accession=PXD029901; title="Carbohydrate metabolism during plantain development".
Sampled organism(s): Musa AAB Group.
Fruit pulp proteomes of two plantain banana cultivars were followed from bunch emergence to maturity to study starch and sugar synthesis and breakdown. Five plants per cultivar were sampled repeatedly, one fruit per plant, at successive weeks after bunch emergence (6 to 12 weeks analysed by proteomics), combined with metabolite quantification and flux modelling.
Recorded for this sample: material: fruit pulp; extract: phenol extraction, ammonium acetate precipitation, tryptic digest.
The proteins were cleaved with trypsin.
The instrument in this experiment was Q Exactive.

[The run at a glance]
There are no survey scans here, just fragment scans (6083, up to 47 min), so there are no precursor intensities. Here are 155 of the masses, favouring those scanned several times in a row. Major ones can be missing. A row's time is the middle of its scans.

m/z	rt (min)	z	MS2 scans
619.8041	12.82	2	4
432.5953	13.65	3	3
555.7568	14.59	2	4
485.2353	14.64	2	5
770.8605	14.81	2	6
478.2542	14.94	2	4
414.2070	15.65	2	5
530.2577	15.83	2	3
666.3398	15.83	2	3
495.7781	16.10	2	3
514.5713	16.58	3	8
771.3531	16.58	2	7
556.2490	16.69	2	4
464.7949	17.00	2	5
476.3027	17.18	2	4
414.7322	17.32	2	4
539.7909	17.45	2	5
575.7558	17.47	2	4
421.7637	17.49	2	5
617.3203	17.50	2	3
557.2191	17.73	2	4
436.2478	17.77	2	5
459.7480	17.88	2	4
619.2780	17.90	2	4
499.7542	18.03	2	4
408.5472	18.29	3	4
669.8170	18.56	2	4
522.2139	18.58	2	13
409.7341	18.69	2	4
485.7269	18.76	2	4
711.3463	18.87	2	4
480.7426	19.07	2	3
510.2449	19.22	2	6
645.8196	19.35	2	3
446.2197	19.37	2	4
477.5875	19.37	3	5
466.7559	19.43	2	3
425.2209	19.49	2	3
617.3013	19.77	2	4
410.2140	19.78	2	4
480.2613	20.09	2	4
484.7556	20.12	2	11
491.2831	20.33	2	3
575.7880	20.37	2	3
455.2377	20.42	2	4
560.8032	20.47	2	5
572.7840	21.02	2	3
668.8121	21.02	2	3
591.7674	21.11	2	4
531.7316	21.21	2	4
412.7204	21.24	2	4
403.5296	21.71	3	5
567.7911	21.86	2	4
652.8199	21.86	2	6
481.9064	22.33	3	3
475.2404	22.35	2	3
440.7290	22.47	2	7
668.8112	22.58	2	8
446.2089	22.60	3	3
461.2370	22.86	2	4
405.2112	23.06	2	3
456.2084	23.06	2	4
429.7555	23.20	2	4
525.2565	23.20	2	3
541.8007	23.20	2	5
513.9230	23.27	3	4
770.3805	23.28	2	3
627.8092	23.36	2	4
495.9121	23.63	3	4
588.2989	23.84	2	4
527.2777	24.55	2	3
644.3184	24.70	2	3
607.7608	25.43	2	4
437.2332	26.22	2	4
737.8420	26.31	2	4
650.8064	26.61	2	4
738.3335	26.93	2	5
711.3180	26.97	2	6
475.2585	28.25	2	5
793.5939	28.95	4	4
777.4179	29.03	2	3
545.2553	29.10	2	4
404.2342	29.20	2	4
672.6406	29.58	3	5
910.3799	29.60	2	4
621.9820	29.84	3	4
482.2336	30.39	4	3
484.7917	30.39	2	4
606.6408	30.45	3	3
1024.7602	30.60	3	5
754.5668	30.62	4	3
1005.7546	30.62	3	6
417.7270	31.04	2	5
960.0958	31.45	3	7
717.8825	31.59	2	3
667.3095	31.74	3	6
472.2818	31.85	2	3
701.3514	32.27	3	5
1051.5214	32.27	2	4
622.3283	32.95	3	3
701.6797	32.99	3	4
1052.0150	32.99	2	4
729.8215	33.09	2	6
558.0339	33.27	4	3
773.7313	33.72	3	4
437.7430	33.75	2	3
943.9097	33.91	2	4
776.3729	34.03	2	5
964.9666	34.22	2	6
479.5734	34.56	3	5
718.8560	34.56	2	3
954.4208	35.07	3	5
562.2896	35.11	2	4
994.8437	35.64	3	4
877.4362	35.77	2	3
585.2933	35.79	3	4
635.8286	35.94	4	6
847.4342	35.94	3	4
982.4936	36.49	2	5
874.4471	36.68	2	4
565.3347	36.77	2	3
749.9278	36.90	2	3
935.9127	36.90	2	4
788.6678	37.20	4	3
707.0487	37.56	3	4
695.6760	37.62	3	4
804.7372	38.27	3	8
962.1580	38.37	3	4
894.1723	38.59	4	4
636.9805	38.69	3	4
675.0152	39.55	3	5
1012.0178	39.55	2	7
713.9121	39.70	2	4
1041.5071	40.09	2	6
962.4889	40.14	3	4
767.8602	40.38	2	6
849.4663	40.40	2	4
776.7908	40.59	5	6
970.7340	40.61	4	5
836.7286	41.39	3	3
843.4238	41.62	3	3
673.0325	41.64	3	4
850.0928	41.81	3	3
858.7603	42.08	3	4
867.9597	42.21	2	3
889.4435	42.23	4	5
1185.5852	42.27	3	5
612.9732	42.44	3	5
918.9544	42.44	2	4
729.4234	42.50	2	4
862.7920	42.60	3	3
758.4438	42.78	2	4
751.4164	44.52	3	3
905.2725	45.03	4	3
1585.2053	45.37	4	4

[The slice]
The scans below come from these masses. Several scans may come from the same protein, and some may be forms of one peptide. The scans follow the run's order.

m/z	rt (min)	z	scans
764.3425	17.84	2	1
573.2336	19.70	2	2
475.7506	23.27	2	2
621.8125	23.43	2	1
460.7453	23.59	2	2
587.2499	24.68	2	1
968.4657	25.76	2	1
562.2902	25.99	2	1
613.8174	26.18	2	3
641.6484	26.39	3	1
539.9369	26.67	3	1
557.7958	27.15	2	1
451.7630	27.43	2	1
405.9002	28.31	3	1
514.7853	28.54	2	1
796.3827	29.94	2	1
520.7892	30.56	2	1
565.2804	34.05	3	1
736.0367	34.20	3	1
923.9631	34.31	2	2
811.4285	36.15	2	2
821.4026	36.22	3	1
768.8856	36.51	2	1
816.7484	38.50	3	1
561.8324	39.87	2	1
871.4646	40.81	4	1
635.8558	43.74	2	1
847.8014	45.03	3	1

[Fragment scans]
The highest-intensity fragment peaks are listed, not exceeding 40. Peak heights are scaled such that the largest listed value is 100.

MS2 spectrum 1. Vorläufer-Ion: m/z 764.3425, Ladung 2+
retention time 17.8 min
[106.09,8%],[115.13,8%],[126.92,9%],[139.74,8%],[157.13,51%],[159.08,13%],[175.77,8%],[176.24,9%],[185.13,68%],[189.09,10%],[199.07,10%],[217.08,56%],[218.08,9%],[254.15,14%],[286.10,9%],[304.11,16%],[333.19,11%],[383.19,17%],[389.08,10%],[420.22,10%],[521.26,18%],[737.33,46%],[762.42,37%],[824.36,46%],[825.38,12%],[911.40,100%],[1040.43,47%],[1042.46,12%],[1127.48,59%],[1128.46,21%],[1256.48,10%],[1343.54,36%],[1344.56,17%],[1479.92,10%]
Assignments: 157.13 a2 | 159.08 int(AS) | 185.13 b2 | 189.09 int(TS) | 199.07 int(SE-H2O) | 217.08 int(SE) | 254.15 b3-H2O | 286.10 int(SES-H2O) | 304.11 int(SES) | 333.19 y3 | 383.19 b4-H2O | 420.22 y4 | 521.26 y5 | 737.33 y7 | 824.36 y8 | 911.40 y9 | 1040.43 y10 | 1127.48 y11 | 1343.54 y13
Peptide call: LASESESSSETSTGR (99%)
From: ADP,ATP carrier protein (A0A804L194, Musa acuminata)

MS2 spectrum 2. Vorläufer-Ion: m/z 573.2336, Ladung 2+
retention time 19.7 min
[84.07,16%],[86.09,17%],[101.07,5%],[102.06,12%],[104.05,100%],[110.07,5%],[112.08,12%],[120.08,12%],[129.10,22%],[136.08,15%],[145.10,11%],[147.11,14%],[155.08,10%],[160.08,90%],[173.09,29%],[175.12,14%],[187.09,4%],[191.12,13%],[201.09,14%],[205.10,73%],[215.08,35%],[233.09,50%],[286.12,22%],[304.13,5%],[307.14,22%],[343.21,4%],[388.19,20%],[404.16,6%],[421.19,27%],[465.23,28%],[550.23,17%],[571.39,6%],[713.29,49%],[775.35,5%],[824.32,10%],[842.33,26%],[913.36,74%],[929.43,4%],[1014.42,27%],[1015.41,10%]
Assignments: 102.06 imm. E | 104.05 imm. M | 129.10 y1-H2O | 136.08 imm. Y | 145.10 int(TA-CO) | 147.11 y1 | 155.08 int(TA-H2O) | 173.09 int(TA) | 201.09 int(AE) | 205.10 a2 | 215.08 b2-H2O | 233.09 b2 | 286.12 b3-H2O | 304.13 b3 | 307.14 y2 | 404.16 y3-NH3 | 421.19 y3 | 550.23 y4 | 713.29 y5 | 824.32 y6-H2O | 842.33 y6 | 913.36 y7 | 1014.42 y8
Peptide call: MTAEYENC(+57.02)K (99%)
From: RuBisCO large subunit-binding protein subunit beta, chloroplastic (MUK42_32865, A0A9E7KPG8, Musa troglodytarum)

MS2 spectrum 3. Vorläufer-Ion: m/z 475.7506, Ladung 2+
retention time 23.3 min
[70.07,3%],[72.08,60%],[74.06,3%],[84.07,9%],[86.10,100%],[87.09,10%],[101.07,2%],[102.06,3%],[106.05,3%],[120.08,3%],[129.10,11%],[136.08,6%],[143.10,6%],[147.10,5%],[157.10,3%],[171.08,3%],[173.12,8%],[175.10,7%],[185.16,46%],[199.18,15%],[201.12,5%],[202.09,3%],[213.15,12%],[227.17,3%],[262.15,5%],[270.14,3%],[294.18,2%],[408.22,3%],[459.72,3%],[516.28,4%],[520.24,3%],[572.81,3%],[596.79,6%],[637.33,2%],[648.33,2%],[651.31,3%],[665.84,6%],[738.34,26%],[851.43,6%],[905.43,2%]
Assignments: 72.08 imm. V | 86.10 imm. L/I | 102.06 imm. E | 120.08 imm. F | 185.16 a2 | 201.12 int(LS) | 294.18 y2 | 408.22 y3 | 520.24 y4-NH3 | 651.31 y5 | 738.34 y6 | 851.43 y7
Peptide call: VLSNENFK (98%)
From: RuBisCO large subunit-binding protein subunit beta, chloroplastic (MUK42_32865, A0A9E7KPG8, Musa troglodytarum)

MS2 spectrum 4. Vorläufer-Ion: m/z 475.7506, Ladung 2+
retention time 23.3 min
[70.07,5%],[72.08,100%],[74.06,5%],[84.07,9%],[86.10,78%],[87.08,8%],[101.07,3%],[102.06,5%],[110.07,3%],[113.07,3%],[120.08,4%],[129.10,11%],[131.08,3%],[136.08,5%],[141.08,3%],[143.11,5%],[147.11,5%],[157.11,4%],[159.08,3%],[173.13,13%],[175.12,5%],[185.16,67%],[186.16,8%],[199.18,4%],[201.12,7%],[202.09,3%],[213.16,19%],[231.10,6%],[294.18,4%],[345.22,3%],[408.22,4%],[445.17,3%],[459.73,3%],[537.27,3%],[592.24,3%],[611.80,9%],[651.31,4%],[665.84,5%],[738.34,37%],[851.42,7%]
Same precursor as scan 3 and at about the same time. Recurring here: that scan's y2, y3, y5, y6 and y7.
Assignments: 72.08 imm. V | 86.10 imm. L/I | 102.06 imm. E | 120.08 imm. F | 173.13 int(LS-CO) | 185.16 a2 | 201.12 int(LS) | 213.16 b2 | 294.18 y2 | 408.22 y3 | 445.17 int(SNEN) | 537.27 y4 | 651.31 y5 | 738.34 y6 | 851.42 y7
Peptide call: VLSNENFK (99%)
From: RuBisCO large subunit-binding protein subunit beta, chloroplastic (MUK42_32865, A0A9E7KPG8, Musa troglodytarum)

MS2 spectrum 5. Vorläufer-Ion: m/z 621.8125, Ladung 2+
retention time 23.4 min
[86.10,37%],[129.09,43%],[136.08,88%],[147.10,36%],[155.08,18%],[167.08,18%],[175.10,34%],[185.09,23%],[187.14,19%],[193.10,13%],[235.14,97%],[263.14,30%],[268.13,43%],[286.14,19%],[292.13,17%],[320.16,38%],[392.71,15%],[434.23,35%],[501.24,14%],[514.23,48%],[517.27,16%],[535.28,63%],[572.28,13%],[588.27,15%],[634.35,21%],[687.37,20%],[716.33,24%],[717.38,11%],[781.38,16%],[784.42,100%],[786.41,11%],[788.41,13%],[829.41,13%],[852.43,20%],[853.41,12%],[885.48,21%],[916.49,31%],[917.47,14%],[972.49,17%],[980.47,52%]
Assignments: 136.08 imm. Y | 235.14 a2 | 263.14 b2 | 292.13 int(YGA) | 320.16 b3 | 572.28 y11++ | 634.35 y6 | 781.38 y7 | 852.43 y8 | 916.49 y10-CH4SO | 980.47 y10
Peptide call: VYGAAM(+15.99)STATVR (99%)
From: a variant or close relative of glutathione transferase (GSMUA_06240.1, A0A804L9D7, Musa acuminata)

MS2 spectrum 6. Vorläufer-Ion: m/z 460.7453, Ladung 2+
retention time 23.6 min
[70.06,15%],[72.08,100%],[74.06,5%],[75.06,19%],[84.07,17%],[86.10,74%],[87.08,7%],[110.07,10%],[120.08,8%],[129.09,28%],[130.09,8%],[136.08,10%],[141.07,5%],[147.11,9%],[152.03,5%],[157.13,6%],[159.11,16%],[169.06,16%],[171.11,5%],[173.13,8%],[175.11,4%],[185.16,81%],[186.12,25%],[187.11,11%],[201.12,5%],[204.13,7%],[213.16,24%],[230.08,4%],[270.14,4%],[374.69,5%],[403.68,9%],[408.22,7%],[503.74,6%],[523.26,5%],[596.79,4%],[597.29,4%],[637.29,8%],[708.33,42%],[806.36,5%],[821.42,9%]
Assignments: 72.08 imm. V | 86.10 imm. L/I | 120.08 imm. F | 147.11 y1 | 185.16 a2 | 213.16 b2 | 230.08 int(ND) | 408.22 y3 | 523.26 y4 | 637.29 y5 | 708.33 y6 | 821.42 y7
Peptide call: VLANDNFK (99%)
From: a variant or close relative of RuBisCO large subunit-binding protein subunit beta, chloroplastic (MUK42_32865, A0A9E7KPG8, Musa troglodytarum)

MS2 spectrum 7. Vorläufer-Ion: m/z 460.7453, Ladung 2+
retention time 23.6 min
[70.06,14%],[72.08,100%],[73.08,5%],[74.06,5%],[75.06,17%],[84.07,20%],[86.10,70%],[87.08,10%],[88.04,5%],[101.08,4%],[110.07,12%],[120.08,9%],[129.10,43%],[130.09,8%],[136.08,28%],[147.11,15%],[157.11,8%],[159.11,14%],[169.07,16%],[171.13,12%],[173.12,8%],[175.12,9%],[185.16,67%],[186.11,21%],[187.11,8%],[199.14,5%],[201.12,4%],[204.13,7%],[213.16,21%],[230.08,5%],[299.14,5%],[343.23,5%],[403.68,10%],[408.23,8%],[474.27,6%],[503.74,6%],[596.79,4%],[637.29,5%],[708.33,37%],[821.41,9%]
Same precursor as scan 6 and at about the same time. Shared peaks include that scan's b2, y1, y3, y5, y6 and y7.
Assignments: 72.08 imm. V | 86.10 imm. L/I | 88.04 imm. D | 120.08 imm. F | 147.11 y1 | 185.16 a2 | 213.16 b2 | 230.08 int(ND) | 408.23 y3 | 637.29 y5 | 708.33 y6 | 821.41 y7
Peptide call: VLANDNFK (99%)
From: a variant or close relative of RuBisCO large subunit-binding protein subunit beta, chloroplastic (MUK42_32865, A0A9E7KPG8, Musa troglodytarum)

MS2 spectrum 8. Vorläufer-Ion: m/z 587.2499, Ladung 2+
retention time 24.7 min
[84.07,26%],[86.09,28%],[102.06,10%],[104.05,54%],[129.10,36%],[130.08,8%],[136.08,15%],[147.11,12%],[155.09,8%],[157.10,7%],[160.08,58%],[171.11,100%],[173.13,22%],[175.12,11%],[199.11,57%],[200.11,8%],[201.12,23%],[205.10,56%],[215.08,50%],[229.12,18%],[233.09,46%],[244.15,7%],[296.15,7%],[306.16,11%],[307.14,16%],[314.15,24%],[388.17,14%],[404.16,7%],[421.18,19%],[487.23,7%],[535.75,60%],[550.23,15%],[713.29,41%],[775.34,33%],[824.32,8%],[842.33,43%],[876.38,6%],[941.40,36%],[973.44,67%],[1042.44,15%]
Assignments: 102.06 imm. E | 104.05 imm. M | 129.10 y1-H2O | 136.08 imm. Y | 147.11 y1 | 173.13 int(TV-CO) | 201.12 int(TV) | 205.10 a2 | 215.08 b2-H2O | 229.12 int(VE) | 233.09 b2 | 307.14 y2 | 314.15 b3-H2O | 404.16 y3-NH3 | 421.18 y3 | 550.23 y4 | 713.29 y5 | 824.32 y6-H2O | 842.33 y6 | 941.40 y7 | 1042.44 y8
Peptide call: MTVEYENC(+57.02)K (99%)
From: a variant or close relative of RuBisCO large subunit-binding protein subunit beta, chloroplastic (MUK42_32865, A0A9E7KPG8, Musa troglodytarum)

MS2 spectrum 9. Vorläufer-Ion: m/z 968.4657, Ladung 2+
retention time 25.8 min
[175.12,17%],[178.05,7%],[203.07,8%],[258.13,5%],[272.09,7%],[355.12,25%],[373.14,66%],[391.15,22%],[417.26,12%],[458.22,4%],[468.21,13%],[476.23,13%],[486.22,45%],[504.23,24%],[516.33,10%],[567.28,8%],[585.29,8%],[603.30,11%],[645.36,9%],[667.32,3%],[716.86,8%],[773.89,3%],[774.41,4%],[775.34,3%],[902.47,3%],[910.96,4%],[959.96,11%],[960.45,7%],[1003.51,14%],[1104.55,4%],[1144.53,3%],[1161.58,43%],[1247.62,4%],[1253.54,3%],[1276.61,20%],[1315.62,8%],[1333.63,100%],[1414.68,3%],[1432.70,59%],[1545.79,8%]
Assignments: 175.12 y1 | 203.07 b2 | 272.09 b3-H2O | 373.14 b4-H2O | 391.15 b4 | 417.26 y3 | 476.23 a5 | 486.22 b5-H2O | 504.23 b5 | 516.33 y4 | 585.29 b6-H2O | 603.30 b6 | 645.36 y5 | 667.32 y12++ | 716.86 y13++ | 774.41 y6 | 775.34 b8 | 902.47 y7 | 910.96 y17++ | 959.96 precursor-NH3++ | 1003.51 y8 | 1104.55 y9 | 1144.53 b12-H2O | 1161.58 y10 | 1276.61 y11 | 1315.62 y12-H2O | 1333.63 y12 | 1414.68 y13-H2O | 1432.70 y13 | 1545.79 y14
Peptide call: DSSTIVGDGTTQEEVNKR (99%)
From: a variant or close relative of RuBisCO large subunit-binding protein subunit beta, chloroplastic (MUK42_32865, A0A9E7KPG8, Musa troglodytarum)

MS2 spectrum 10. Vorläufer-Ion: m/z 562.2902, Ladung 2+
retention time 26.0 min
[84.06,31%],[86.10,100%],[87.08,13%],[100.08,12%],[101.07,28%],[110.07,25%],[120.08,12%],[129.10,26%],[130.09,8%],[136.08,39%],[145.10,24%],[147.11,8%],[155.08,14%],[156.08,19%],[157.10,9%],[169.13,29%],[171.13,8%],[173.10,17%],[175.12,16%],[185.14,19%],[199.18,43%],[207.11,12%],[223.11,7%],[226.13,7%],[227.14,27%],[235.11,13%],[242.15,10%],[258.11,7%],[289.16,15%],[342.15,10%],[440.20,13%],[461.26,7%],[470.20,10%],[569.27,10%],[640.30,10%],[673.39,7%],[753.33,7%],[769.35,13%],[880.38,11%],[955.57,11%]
Assignments: 86.10 imm. L/I | 110.07 imm. H | 156.08 y1 | 440.20 y8-H2O++ | 470.20 y4 | 569.27 y5 | 640.30 y6 | 769.35 y7 | 880.38 y8-NH3
Peptide call: ILQEAVQDAH (99%)
From: (wild Malaysian banana) hypothetical protein (GSMUA_13290.1, A0A8D7FT18, Musa acuminata)

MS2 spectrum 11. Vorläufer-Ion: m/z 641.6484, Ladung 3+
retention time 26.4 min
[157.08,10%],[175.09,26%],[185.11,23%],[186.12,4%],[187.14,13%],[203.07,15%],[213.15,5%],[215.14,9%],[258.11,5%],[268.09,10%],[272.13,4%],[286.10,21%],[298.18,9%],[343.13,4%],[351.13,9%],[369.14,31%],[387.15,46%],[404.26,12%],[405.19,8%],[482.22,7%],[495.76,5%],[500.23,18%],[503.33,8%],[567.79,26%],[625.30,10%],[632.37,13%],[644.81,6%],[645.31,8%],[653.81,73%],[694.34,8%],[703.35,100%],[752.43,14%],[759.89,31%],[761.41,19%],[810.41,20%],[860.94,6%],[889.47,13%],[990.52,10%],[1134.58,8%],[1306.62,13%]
Assignments: 187.14 int(TI-CO) | 215.14 int(TI) | 286.10 b3-H2O | 387.15 b4-H2O | 404.26 y3 | 495.76 y8++ | 500.23 b5-H2O | 503.33 y4 | 567.79 y10++ | 625.30 y11++ | 632.37 y5 | 644.81 y12-H2O++ | 645.31 y12-H2O++ isotope | 653.81 y12++ | 694.34 y13-H2O++ | 703.35 y13++ | 759.89 y14++ | 761.41 y6 | 810.41 y15++ | 860.94 y16++ | 889.47 y7 | 990.52 y8 | 1134.58 y10 | 1306.62 y12
Peptide call: DSTTIVGDGSTQEEVTKR (99%)
From: a variant or close relative of RuBisCO large subunit-binding protein subunit beta, chloroplastic (MUK42_32865, A0A9E7KPG8, Musa troglodytarum)

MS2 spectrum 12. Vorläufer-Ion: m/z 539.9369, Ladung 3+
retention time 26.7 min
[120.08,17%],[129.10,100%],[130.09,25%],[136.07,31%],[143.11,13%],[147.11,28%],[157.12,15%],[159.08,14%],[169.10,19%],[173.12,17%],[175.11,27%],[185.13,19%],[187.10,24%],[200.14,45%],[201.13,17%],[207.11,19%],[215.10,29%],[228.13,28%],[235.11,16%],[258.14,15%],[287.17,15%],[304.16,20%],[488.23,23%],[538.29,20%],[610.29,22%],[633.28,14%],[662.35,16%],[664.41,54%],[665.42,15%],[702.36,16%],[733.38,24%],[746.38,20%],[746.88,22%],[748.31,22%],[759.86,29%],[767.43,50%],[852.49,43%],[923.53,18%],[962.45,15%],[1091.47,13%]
Assignments: 129.10 y1-H2O | 130.09 y1-NH3 | 147.11 y1 | 215.10 b2 | 258.14 a3 | 610.29 y10++ | 633.28 y5 | 702.36 y12++ | 748.31 y6 | 759.86 y13++ | 852.49 b8-H2O | 962.45 y8 | 1091.47 y9
Peptide call: VDAIKETLDNDEQK (99%)
From: RuBisCO large subunit-binding protein subunit beta, chloroplastic (MUK42_32865, A0A9E7KPG8, Musa troglodytarum)

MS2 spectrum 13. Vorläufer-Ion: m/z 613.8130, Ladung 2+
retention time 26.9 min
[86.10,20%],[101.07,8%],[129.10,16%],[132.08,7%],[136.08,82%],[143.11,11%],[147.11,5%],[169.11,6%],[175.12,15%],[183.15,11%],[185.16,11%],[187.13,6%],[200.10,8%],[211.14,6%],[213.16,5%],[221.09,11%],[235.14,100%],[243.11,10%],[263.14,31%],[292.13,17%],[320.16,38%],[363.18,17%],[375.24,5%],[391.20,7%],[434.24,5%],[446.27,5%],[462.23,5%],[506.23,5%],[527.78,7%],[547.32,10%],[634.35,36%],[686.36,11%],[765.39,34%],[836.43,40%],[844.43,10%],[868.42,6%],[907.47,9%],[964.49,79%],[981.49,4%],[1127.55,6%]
Against scan 5, this peptide measures about 16.00 Da lighter. The peaks in common include that scan's b2, b3 and y6. Moved by the same mass: scan 5's y7 to 765.39, y8 to 836.43, y10 to 964.49.
Assignments: 136.08 imm. Y | 200.10 int(GAA) | 221.09 int(YG) | 235.14 a2 | 263.14 b2 | 292.13 int(YGA) | 320.16 b3 | 375.24 y3 | 391.20 b4 | 434.24 a5 | 446.27 y4 | 462.23 b5 | 547.32 y5 | 634.35 y6 | 765.39 y7 | 836.43 y8 | 907.47 y9 | 964.49 y10 | 1127.55 y11
Peptide call: VYGAAMSTATVR (99%)
From: a variant or close relative of glutathione transferase (GSMUA_06240.1, A0A804L9D7, Musa acuminata)

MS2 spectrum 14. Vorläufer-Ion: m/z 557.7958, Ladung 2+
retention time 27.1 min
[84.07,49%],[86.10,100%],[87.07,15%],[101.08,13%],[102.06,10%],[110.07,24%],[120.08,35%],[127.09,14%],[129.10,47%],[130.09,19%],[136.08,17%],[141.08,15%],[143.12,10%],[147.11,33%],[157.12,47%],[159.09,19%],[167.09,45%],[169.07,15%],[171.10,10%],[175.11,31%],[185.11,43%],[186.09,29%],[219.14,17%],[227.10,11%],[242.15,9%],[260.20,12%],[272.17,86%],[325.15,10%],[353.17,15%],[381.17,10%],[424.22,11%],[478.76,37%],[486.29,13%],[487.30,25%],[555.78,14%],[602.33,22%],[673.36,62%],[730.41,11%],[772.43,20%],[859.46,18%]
Assignments: 86.10 imm. L/I | 242.15 int(AIG) | 325.15 b4-H2O | 424.22 b5-H2O | 478.76 y10++ | 487.30 y5 | 602.33 y6 | 673.36 y7 | 772.43 y8 | 859.46 y9
Peptide call: TGPSVADAAIGR (99%)
From: (wild Malaysian banana) hypothetical protein (GSMUA_13290.1, A0A8D7FT18, Musa acuminata)

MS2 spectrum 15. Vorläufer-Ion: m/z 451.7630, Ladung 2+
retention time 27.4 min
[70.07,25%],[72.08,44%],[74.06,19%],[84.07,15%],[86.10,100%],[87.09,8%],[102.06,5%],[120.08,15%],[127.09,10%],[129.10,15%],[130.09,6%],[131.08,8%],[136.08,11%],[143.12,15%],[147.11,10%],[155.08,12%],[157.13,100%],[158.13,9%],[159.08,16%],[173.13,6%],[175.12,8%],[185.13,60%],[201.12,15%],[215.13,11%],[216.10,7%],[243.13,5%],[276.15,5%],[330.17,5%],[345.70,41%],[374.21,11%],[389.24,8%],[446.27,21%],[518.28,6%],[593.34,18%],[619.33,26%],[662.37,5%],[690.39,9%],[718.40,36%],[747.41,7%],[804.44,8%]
Assignments: 72.08 imm. V | 74.06 imm. T | 86.10 imm. L/I | 102.06 imm. E | 129.10 y1-H2O | 147.11 y1 | 157.13 a2 | 173.13 int(VT-CO) | 201.12 int(VT) | 243.13 int(EL) | 276.15 y2 | 330.17 int(VTE) | 389.24 y3 | 518.28 y4 | 619.33 y5 | 718.40 y6
Peptide call: ALVTELEK (99%)
From: a variant or close relative of RuBisCO large subunit-binding protein subunit beta, chloroplastic (MUK42_32865, A0A9E7KPG8, Musa troglodytarum)

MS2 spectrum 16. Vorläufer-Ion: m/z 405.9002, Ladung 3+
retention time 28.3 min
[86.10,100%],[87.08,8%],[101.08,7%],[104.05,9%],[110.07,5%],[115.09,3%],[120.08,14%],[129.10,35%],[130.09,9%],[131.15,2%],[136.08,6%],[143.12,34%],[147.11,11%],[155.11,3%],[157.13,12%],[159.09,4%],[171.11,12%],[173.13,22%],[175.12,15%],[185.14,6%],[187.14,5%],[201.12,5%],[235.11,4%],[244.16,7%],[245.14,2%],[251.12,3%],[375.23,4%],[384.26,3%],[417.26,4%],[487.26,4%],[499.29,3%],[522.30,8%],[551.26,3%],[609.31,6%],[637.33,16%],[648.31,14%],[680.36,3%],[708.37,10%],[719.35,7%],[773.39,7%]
Assignments: 86.10 imm. L/I | 120.08 imm. F | 175.12 y1 | 384.26 int(AALK) | 551.26 y5 | 648.31 y6 | 719.35 y7
Peptide call: IAALKAPGFGDR (90%)
From: a variant or close relative of RuBisCO large subunit-binding protein subunit beta, chloroplastic (MUK42_32865, A0A9E7KPG8, Musa troglodytarum)

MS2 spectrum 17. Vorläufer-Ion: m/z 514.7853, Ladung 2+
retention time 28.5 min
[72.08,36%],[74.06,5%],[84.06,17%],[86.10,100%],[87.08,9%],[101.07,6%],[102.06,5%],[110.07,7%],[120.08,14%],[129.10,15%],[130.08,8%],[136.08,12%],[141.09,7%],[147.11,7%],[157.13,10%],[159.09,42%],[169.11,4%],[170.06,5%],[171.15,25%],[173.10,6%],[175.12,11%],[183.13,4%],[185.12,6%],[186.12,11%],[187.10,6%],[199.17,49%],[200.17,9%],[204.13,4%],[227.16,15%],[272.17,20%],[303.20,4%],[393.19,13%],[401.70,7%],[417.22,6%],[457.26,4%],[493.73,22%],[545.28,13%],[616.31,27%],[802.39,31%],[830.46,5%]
Assignments: 86.10 imm. L/I | 101.07 imm. Q | 159.09 imm. W | 175.12 y1 | 393.19 y6-NH3++ | 401.70 y6++ | 417.22 y3 | 545.28 y4 | 616.31 y5 | 802.39 y6
Peptide call: LLWAQNQR (99%)
From: hydroxyacylglutathione hydrolase (GSMUA_223200.1, A0A804KG14, Musa acuminata)

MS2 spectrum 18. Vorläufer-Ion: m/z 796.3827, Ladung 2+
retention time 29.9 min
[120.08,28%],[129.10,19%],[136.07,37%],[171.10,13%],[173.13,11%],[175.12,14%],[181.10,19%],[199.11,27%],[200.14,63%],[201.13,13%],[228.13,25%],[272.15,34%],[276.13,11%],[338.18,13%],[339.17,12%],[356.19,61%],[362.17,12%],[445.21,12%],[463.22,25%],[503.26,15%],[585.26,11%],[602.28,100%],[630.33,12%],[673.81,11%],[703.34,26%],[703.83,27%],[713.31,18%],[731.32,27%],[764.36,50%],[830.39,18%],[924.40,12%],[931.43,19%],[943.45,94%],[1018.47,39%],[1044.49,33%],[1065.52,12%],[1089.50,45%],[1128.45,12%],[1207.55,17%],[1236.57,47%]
Assignments: 120.08 imm. F | 129.10 y1-H2O | 200.14 a2 | 228.13 b2 | 276.13 int(QF) | 338.18 b3-H2O | 339.17 b3-NH3 | 356.19 b3 | 503.26 b4 | 585.26 y5-NH3 | 602.28 y5 | 673.81 y12-H2O++ | 713.31 y6-H2O | 731.32 y6 | 830.39 y7 | 931.43 y8 | 1018.47 y9 | 1089.50 y10 | 1236.57 y11
Peptide call: NLQFASTVEPDNEK (99%)
From: hydroxyacylglutathione hydrolase (GSMUA_223200.1, A0A804KG14, Musa acuminata)

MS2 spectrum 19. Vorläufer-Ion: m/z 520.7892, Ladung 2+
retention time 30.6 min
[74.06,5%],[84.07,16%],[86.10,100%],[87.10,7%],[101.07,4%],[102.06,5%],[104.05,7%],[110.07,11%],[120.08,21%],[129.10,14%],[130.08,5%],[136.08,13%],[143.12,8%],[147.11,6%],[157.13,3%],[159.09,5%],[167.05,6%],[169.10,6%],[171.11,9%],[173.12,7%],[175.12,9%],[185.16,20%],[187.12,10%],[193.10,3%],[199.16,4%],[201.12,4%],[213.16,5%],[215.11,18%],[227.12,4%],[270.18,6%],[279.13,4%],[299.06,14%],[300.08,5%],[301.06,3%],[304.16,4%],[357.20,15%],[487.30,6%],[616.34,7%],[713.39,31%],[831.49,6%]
Assignments: 86.10 imm. L/I | 101.07 imm. Q | 102.06 imm. E | 175.12 y1 | 357.20 y6++ | 487.30 y4 | 616.34 y5 | 713.39 y6
Peptide call: VDLPEIQAR (99%)
From: hydroxyacylglutathione hydrolase (GSMUA_223200.1, A0A804KG14, Musa acuminata)

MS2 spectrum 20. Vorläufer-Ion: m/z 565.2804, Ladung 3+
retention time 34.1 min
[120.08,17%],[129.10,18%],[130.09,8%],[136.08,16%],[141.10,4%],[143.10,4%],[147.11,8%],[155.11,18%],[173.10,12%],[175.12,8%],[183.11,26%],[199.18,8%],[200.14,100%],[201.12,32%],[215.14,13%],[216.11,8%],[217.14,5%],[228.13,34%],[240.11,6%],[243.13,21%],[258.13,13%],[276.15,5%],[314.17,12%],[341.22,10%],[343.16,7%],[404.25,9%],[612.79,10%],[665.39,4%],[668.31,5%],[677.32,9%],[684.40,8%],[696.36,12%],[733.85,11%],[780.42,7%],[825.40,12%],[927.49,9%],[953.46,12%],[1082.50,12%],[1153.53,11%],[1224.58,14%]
Assignments: 129.10 y1-H2O | 130.09 y1-NH3 | 136.08 imm. Y | 147.11 y1 | 200.14 a2 | 215.14 int(IE-CO) | 228.13 b2 | 243.13 int(IE) | 276.15 y2 | 314.17 int(IEA) | 341.22 b3 | 404.25 y3 | 612.79 y10++ | 668.31 y11-H2O++ | 677.32 y11++ | 696.36 y5 | 733.85 y12++ | 825.40 y6 | 953.46 y7 | 1082.50 y8 | 1153.53 y9 | 1224.58 y10
Peptide call: NLIEAAEQEYEKEK (99%)
From: RuBisCO large subunit-binding protein subunit beta, chloroplastic (MUK42_32865, A0A9E7KPG8, Musa troglodytarum)

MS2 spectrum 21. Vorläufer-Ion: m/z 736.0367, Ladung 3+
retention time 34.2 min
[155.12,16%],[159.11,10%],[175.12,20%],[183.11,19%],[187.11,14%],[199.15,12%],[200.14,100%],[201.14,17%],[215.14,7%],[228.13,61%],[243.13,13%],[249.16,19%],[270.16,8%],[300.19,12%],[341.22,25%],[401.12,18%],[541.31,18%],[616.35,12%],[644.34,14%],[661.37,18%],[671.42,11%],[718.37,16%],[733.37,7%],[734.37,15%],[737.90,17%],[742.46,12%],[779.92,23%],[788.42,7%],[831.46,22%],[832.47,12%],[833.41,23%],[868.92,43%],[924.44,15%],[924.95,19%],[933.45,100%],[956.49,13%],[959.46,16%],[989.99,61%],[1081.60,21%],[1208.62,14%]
Against scan 20, the neutral mass is about 512.27 Da heavier. Recurring here: that scan's b2 and b3. Shifted by that mass, divided by the ion's charge: that scan's y2 to 788.42 (y6 here), y5 to 1208.62 (y9 here), y10++ to 868.92 (y14++ here), y11++ to 933.45 (y15++ here), y12++ to 989.99 (y16++ here).
Assignments: 175.12 y1 | 200.14 a2 | 215.14 int(IE-CO) | 228.13 b2 | 243.13 int(IE) | 341.22 b3 | 733.37 y11++ | 788.42 y6 | 833.41 y13++ | 868.92 y14++ | 924.44 y15-H2O++ | 924.95 y15-H2O++ isotope | 933.45 y15++ | 989.99 y16++ | 1208.62 y9
Peptide call: NLIEAAEQEYEKEKLNER (90%)
From: RuBisCO large subunit-binding protein subunit beta, chloroplastic (MUK42_32865, A0A9E7KPG8, Musa troglodytarum)

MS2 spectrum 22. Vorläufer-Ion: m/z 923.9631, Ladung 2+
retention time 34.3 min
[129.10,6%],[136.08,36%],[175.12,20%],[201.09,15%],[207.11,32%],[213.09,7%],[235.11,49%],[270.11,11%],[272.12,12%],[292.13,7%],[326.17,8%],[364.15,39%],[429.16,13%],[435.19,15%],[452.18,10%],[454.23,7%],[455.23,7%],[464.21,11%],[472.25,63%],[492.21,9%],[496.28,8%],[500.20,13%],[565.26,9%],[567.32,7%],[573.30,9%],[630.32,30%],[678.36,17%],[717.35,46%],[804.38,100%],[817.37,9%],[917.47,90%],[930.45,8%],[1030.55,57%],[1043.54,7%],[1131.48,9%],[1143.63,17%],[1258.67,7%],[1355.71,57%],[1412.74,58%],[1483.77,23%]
Assignments: 136.08 imm. Y | 175.12 y1 | 201.09 int(AE) | 207.11 a2 | 213.09 int(PD) | 235.11 b2 | 270.11 int(GPD) | 272.12 int(AEA) | 326.17 int(PDL) | 364.15 b3 | 435.19 b4 | 455.23 y4-NH3 | 464.21 a5 | 472.25 y4 | 492.21 b5 | 573.30 y5 | 630.32 y6 | 678.36 y13++ | 717.35 y7 | 804.38 y8 | 817.37 b8 | 917.47 y9 | 930.45 b9 | 1030.55 y10 | 1043.54 b10 | 1143.63 y11 | 1258.67 y12 | 1355.71 y13 | 1412.74 y14 | 1483.77 y15
Peptide call: YAEAGPDLLLSSGTPAER (99%)
From: glutathione transferase (GSMUA_06240.1, A0A804L9D7, Musa acuminata)

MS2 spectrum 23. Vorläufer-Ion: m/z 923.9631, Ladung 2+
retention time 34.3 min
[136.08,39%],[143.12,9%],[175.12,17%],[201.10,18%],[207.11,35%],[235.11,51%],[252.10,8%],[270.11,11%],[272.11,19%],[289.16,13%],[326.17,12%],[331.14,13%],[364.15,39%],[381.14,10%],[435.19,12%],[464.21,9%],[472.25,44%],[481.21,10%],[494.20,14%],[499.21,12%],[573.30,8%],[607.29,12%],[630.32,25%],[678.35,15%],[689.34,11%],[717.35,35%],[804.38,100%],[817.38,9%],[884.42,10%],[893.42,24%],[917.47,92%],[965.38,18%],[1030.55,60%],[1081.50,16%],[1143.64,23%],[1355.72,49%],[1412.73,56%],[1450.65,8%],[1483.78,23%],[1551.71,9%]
The same precursor as scan 22 and at about the same time. The peaks in common include that scan's y8, y9, y10, y11, y13, y13++, y14 and y15.
Assignments: 136.08 imm. Y | 175.12 y1 | 207.11 a2 | 235.11 b2 | 270.11 int(GPD) | 326.17 int(PDL) | 364.15 b3 | 435.19 b4 | 472.25 y4 | 573.30 y5 | 630.32 y6 | 678.35 y13++ | 717.35 y7 | 804.38 y8 | 817.38 b8 | 917.47 y9 | 1030.55 y10 | 1143.64 y11 | 1355.72 y13 | 1412.73 y14 | 1483.78 y15
Peptide call: YAEAGPDLLLSSGTPAER (99%)
From: glutathione transferase (GSMUA_06240.1, A0A804L9D7, Musa acuminata)

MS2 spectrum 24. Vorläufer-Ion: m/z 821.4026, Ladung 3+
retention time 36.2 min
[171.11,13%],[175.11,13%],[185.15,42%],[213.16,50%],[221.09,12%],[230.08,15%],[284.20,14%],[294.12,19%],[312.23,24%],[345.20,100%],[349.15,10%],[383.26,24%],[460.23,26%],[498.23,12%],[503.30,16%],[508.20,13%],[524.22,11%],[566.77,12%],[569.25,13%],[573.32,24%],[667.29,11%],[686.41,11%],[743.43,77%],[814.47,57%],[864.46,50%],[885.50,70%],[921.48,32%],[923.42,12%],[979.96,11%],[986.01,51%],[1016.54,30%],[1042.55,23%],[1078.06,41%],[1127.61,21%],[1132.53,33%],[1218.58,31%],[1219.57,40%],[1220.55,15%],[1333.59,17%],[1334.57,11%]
Assignments: 221.09 b2 | 284.20 int(GII) | 349.15 int(YNA) | 573.32 y5 | 667.29 b12++ | 686.41 y6 | 743.43 y7 | 814.47 y8 | 885.50 y9 | 1016.54 y10 | 1333.59 b12
Peptide call: YGYNAATGKYEDLMAAGIIDPTK (90%)
From: RuBisCO large subunit-binding protein subunit beta, chloroplastic (MUK42_32865, A0A9E7KPG8, Musa troglodytarum)

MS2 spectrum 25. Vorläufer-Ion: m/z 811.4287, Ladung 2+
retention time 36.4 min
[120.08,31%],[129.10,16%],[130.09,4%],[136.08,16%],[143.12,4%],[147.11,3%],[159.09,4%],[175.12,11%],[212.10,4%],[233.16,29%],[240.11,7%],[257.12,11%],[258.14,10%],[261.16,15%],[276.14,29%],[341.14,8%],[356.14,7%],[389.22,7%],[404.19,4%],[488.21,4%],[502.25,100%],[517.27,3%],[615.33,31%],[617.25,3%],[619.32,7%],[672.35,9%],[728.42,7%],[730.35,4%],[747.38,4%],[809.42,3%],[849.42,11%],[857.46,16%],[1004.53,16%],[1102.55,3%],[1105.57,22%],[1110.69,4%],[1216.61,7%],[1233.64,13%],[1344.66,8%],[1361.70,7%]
Assignments: 120.08 imm. F | 129.10 y1-H2O | 130.09 y1-NH3 | 147.11 y1 | 233.16 a2 | 257.12 int(QQ) | 258.14 y2-H2O | 261.16 b2 | 356.14 int(PEE) | 389.22 b3 | 404.19 int(FQQ) | 502.25 y4 | 517.27 b4 | 615.33 y5 | 672.35 y11-H2O++ | 728.42 y6 | 747.38 b6-H2O | 857.46 y7 | 1004.53 y8 | 1105.57 y9 | 1216.61 y10-NH3 | 1233.64 y10 | 1344.66 y11-NH3 | 1361.70 y11
Peptide call: IFQQTFEILPEEK (99%)
From: (wild Malaysian banana) hypothetical protein (GSMUA_13290.1, A0A8D7FT18, Musa acuminata)

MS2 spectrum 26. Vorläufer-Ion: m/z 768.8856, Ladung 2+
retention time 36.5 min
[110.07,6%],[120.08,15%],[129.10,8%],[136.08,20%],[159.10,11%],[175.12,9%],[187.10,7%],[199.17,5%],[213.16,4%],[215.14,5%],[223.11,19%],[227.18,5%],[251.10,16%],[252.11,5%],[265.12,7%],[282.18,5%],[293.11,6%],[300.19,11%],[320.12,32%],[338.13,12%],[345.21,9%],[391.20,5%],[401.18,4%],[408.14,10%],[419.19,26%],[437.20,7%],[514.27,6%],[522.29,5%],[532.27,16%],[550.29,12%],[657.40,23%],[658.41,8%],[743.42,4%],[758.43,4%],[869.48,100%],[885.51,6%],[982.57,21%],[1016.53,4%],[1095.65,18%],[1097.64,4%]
Against scan 24, this peptide measures about 925.43 Da lighter. The peaks in common include scan 24's y7, y9 and y10.
Assignments: 129.10 y1-H2O | 136.08 imm. Y | 265.12 a2 | 293.11 b2 | 345.21 y3 | 408.14 b3 | 743.42 y7 | 885.51 y9 | 1016.53 y10
Peptide call: YEDLMAAGIIDPTK (90%)
From: RuBisCO large subunit-binding protein subunit beta, chloroplastic (MUK42_32865, A0A9E7KPG8, Musa troglodytarum)

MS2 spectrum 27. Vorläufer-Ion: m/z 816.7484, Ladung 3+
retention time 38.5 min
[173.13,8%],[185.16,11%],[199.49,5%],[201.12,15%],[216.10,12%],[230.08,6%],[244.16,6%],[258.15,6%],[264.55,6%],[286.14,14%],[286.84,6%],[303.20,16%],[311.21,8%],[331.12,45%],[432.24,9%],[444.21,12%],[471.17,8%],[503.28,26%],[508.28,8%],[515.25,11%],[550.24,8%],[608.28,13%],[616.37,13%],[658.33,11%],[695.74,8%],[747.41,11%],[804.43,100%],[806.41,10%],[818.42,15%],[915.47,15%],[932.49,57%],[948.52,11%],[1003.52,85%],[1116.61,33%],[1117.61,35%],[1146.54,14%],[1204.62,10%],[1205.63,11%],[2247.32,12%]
Assignments: 216.10 b2 | 230.08 int(ND) | 286.14 int(EGV) | 303.20 y3 | 331.12 b3 | 432.24 y4 | 444.21 b4 | 503.28 y5 | 515.25 b5 | 616.37 y6 | 747.41 y7 | 804.43 y8 | 915.47 y9-NH3 | 932.49 y9 | 1003.52 y10 | 1116.61 y11 | 1117.61 y11 isotope
Peptide call: TNDLAGDGTTTSVVLAQGMIAEGVK (99%)
From: RuBisCO large subunit-binding protein subunit beta, chloroplastic (MUK42_32865, A0A9E7KPG8, Musa troglodytarum)

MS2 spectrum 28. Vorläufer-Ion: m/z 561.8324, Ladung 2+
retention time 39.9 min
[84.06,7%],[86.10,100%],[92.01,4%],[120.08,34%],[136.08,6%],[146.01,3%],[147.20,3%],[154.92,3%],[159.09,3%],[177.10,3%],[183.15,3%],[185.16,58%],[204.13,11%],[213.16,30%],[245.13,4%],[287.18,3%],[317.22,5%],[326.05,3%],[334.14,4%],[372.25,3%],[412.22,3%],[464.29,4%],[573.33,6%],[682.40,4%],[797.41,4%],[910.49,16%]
Assignments: 86.10 imm. L/I | 120.08 imm. F | 185.16 a2 | 204.13 y2 | 213.16 b2 | 317.22 y3 | 334.14 int(DAF) | 464.29 y4 | 682.40 y6 | 797.41 y7 | 910.49 y8
Peptide call: IVLDAFFLGK (99%)
From: (wild Malaysian banana) hypothetical protein (GSMUA_137570.1, A0A804IW51, Musa acuminata)

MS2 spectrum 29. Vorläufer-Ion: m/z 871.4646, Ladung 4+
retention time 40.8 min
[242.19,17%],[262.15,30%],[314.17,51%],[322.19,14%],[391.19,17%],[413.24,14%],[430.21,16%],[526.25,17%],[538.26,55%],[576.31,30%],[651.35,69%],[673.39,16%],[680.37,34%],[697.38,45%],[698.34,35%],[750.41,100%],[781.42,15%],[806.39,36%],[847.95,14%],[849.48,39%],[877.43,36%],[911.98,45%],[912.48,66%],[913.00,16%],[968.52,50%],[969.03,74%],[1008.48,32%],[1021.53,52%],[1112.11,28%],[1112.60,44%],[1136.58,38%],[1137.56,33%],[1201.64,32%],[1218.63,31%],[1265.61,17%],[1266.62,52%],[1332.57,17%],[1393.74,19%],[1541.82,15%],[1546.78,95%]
Assignments: 262.15 y2 | 314.17 int(ALE) | 391.19 y3 | 430.21 int(PFGQ) | 526.25 int(PALED) | 538.26 y4 | 651.35 y5 | 697.38 b13++ | 750.41 y6 | 847.95 b16++ | 849.48 y7 | 911.98 b17++ | 912.48 b17++ isotope | 968.52 b18++ | 969.03 b18++ isotope | 1021.53 y9 | 1265.61 y11 | 1266.62 y11 isotope | 1393.74 b13 | 1546.78 y14
Peptide call: TGAHKKPDFLALNPFGQIPALEDGDVVLFESR with an M+1 precursor (90%)
From: glutathione transferase (GSMUA_06240.1, A0A804L9D7, Musa acuminata)

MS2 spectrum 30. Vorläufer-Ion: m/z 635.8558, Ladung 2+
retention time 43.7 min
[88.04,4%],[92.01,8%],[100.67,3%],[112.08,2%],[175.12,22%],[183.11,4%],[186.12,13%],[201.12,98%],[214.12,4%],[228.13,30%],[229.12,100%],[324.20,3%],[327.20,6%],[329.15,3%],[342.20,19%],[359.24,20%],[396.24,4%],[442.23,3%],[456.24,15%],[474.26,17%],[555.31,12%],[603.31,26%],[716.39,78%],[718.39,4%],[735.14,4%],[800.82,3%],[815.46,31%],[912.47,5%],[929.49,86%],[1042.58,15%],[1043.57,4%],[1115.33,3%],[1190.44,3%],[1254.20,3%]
Assignments: 88.04 a1 | 175.12 y1 | 186.12 int(NV-CO) | 201.12 a2 | 214.12 int(NV) | 228.13 int(IN) | 229.12 b2 | 324.20 b3-H2O | 327.20 int(INV) | 342.20 b3 | 359.24 y3 | 456.24 b4 | 474.26 y4 | 555.31 b5 | 603.31 y5 | 716.39 y6 | 815.46 y7 | 912.47 b8 | 929.49 y8 | 1042.58 y9
Peptide call: DLINVLEDAIR (99%)
From: RuBisCO large subunit-binding protein subunit beta, chloroplastic (MUK42_32865, A0A9E7KPG8, Musa troglodytarum)

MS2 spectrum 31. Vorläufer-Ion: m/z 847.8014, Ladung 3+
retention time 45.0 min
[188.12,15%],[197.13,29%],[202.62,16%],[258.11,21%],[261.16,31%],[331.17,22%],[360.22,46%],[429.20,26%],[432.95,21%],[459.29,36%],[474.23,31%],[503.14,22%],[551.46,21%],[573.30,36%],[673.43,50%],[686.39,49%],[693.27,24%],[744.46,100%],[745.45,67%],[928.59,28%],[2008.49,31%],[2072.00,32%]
Assignments: 197.13 int(PV) | 261.16 y2 | 360.22 y3 | 429.20 int(IAED) | 459.29 y4 | 474.23 b5 | 573.30 b6 | 673.43 y6 | 686.39 b7 | 744.46 y7 | 928.59 y9
Peptide call: GGYPVVIIAEDIEQEALATLVVNK (90%)
From: RuBisCO large subunit-binding protein subunit beta, chloroplastic (MUK42_32865, A0A9E7KPG8, Musa troglodytarum)

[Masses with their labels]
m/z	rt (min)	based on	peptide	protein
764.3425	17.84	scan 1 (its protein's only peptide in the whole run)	LASESESSSETSTGR	ADP,ATP carrier protein (A0A804L194) (rests on one peptide)
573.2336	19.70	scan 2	MTAEYENC(+57.02)K	RuBisCO large subunit-binding protein subunit beta, chloroplastic (A0A9E7KPG8)
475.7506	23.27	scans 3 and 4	VLSNENFK	RuBisCO large subunit-binding protein subunit beta, chloroplastic (A0A9E7KPG8)
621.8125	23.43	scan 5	VYGAAM(+15.99)STATVR	a variant or close relative of glutathione transferase (A0A804L9D7)
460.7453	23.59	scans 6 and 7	VLANDNFK	a variant or close relative of RuBisCO large subunit-binding protein subunit beta, chloroplastic (A0A9E7KPG8)
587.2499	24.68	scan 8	MTVEYENC(+57.02)K	a variant or close relative of RuBisCO large subunit-binding protein subunit beta, chloroplastic (A0A9E7KPG8)
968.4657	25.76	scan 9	DSSTIVGDGTTQEEVNKR	a variant or close relative of RuBisCO large subunit-binding protein subunit beta, chloroplastic (A0A9E7KPG8)
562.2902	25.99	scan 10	ILQEAVQDAH	(wild Malaysian banana) hypothetical protein (A0A8D7FT18)
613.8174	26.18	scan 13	VYGAAMSTATVR	a variant or close relative of glutathione transferase (A0A804L9D7)
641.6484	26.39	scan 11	DSTTIVGDGSTQEEVTKR	a variant or close relative of RuBisCO large subunit-binding protein subunit beta, chloroplastic (A0A9E7KPG8)
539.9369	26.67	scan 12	VDAIKETLDNDEQK	RuBisCO large subunit-binding protein subunit beta, chloroplastic (A0A9E7KPG8)
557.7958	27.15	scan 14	TGPSVADAAIGR	(wild Malaysian banana) hypothetical protein (A0A8D7FT18)
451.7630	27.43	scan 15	ALVTELEK	a variant or close relative of RuBisCO large subunit-binding protein subunit beta, chloroplastic (A0A9E7KPG8)
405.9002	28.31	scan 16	IAALKAPGFGDR	a variant or close relative of RuBisCO large subunit-binding protein subunit beta, chloroplastic (A0A9E7KPG8)
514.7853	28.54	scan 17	LLWAQNQR	hydroxyacylglutathione hydrolase (A0A804KG14)
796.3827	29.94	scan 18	NLQFASTVEPDNEK	hydroxyacylglutathione hydrolase (A0A804KG14)
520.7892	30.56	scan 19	VDLPEIQAR	hydroxyacylglutathione hydrolase (A0A804KG14)
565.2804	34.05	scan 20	NLIEAAEQEYEKEK	RuBisCO large subunit-binding protein subunit beta, chloroplastic (A0A9E7KPG8)
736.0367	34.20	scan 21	NLIEAAEQEYEKEKLNER	RuBisCO large subunit-binding protein subunit beta, chloroplastic (A0A9E7KPG8)
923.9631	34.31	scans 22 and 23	YAEAGPDLLLSSGTPAER	glutathione transferase (A0A804L9D7)
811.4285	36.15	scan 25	IFQQTFEILPEEK	(wild Malaysian banana) hypothetical protein (A0A8D7FT18)
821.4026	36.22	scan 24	YGYNAATGKYEDLMAAGIIDPTK	RuBisCO large subunit-binding protein subunit beta, chloroplastic (A0A9E7KPG8)
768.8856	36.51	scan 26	YEDLMAAGIIDPTK	RuBisCO large subunit-binding protein subunit beta, chloroplastic (A0A9E7KPG8)
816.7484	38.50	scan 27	TNDLAGDGTTTSVVLAQGMIAEGVK	RuBisCO large subunit-binding protein subunit beta, chloroplastic (A0A9E7KPG8)
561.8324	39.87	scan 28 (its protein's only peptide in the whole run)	IVLDAFFLGK	(wild Malaysian banana) hypothetical protein (A0A804IW51) (rests on one peptide)
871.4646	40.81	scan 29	TGAHKKPDFLALNPFGQIPALEDGDVVLFESR with an M+1 precursor	glutathione transferase (A0A804L9D7)
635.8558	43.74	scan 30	DLINVLEDAIR	RuBisCO large subunit-binding protein subunit beta, chloroplastic (A0A9E7KPG8)
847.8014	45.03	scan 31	GGYPVVIIAEDIEQEALATLVVNK	RuBisCO large subunit-binding protein subunit beta, chloroplastic (A0A9E7KPG8)

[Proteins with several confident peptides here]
- Scans 2, 3, 4, 6, 7, 8, 9, 11, 12, 15, 16, 20, 21, 24, 26, 27, 30 and 31: 16 peptides of RuBisCO large subunit-binding protein subunit beta, chloroplastic (MUK42_32865, A0A9E7KPG8, Musa troglodytarum) or of its close relatives.
- Scans 5, 13, 22, 23 and 29: 3 peptides of glutathione transferase (GSMUA_06240.1, A0A804L9D7, Musa acuminata) or of its close relatives.
- Scans 10, 14 and 25: 3 peptides of (wild Malaysian banana) hypothetical protein (GSMUA_13290.1, A0A8D7FT18, Musa acuminata). These scans cover residues 104-115, 131-143 and 241-250 of its 250 residues.
- Scans 17, 18 and 19: 3 peptides of hydroxyacylglutathione hydrolase (GSMUA_223200.1, A0A804KG14, Musa acuminata). These scans cover residues 179-192, 197-204 and 227-235 of its 257 residues.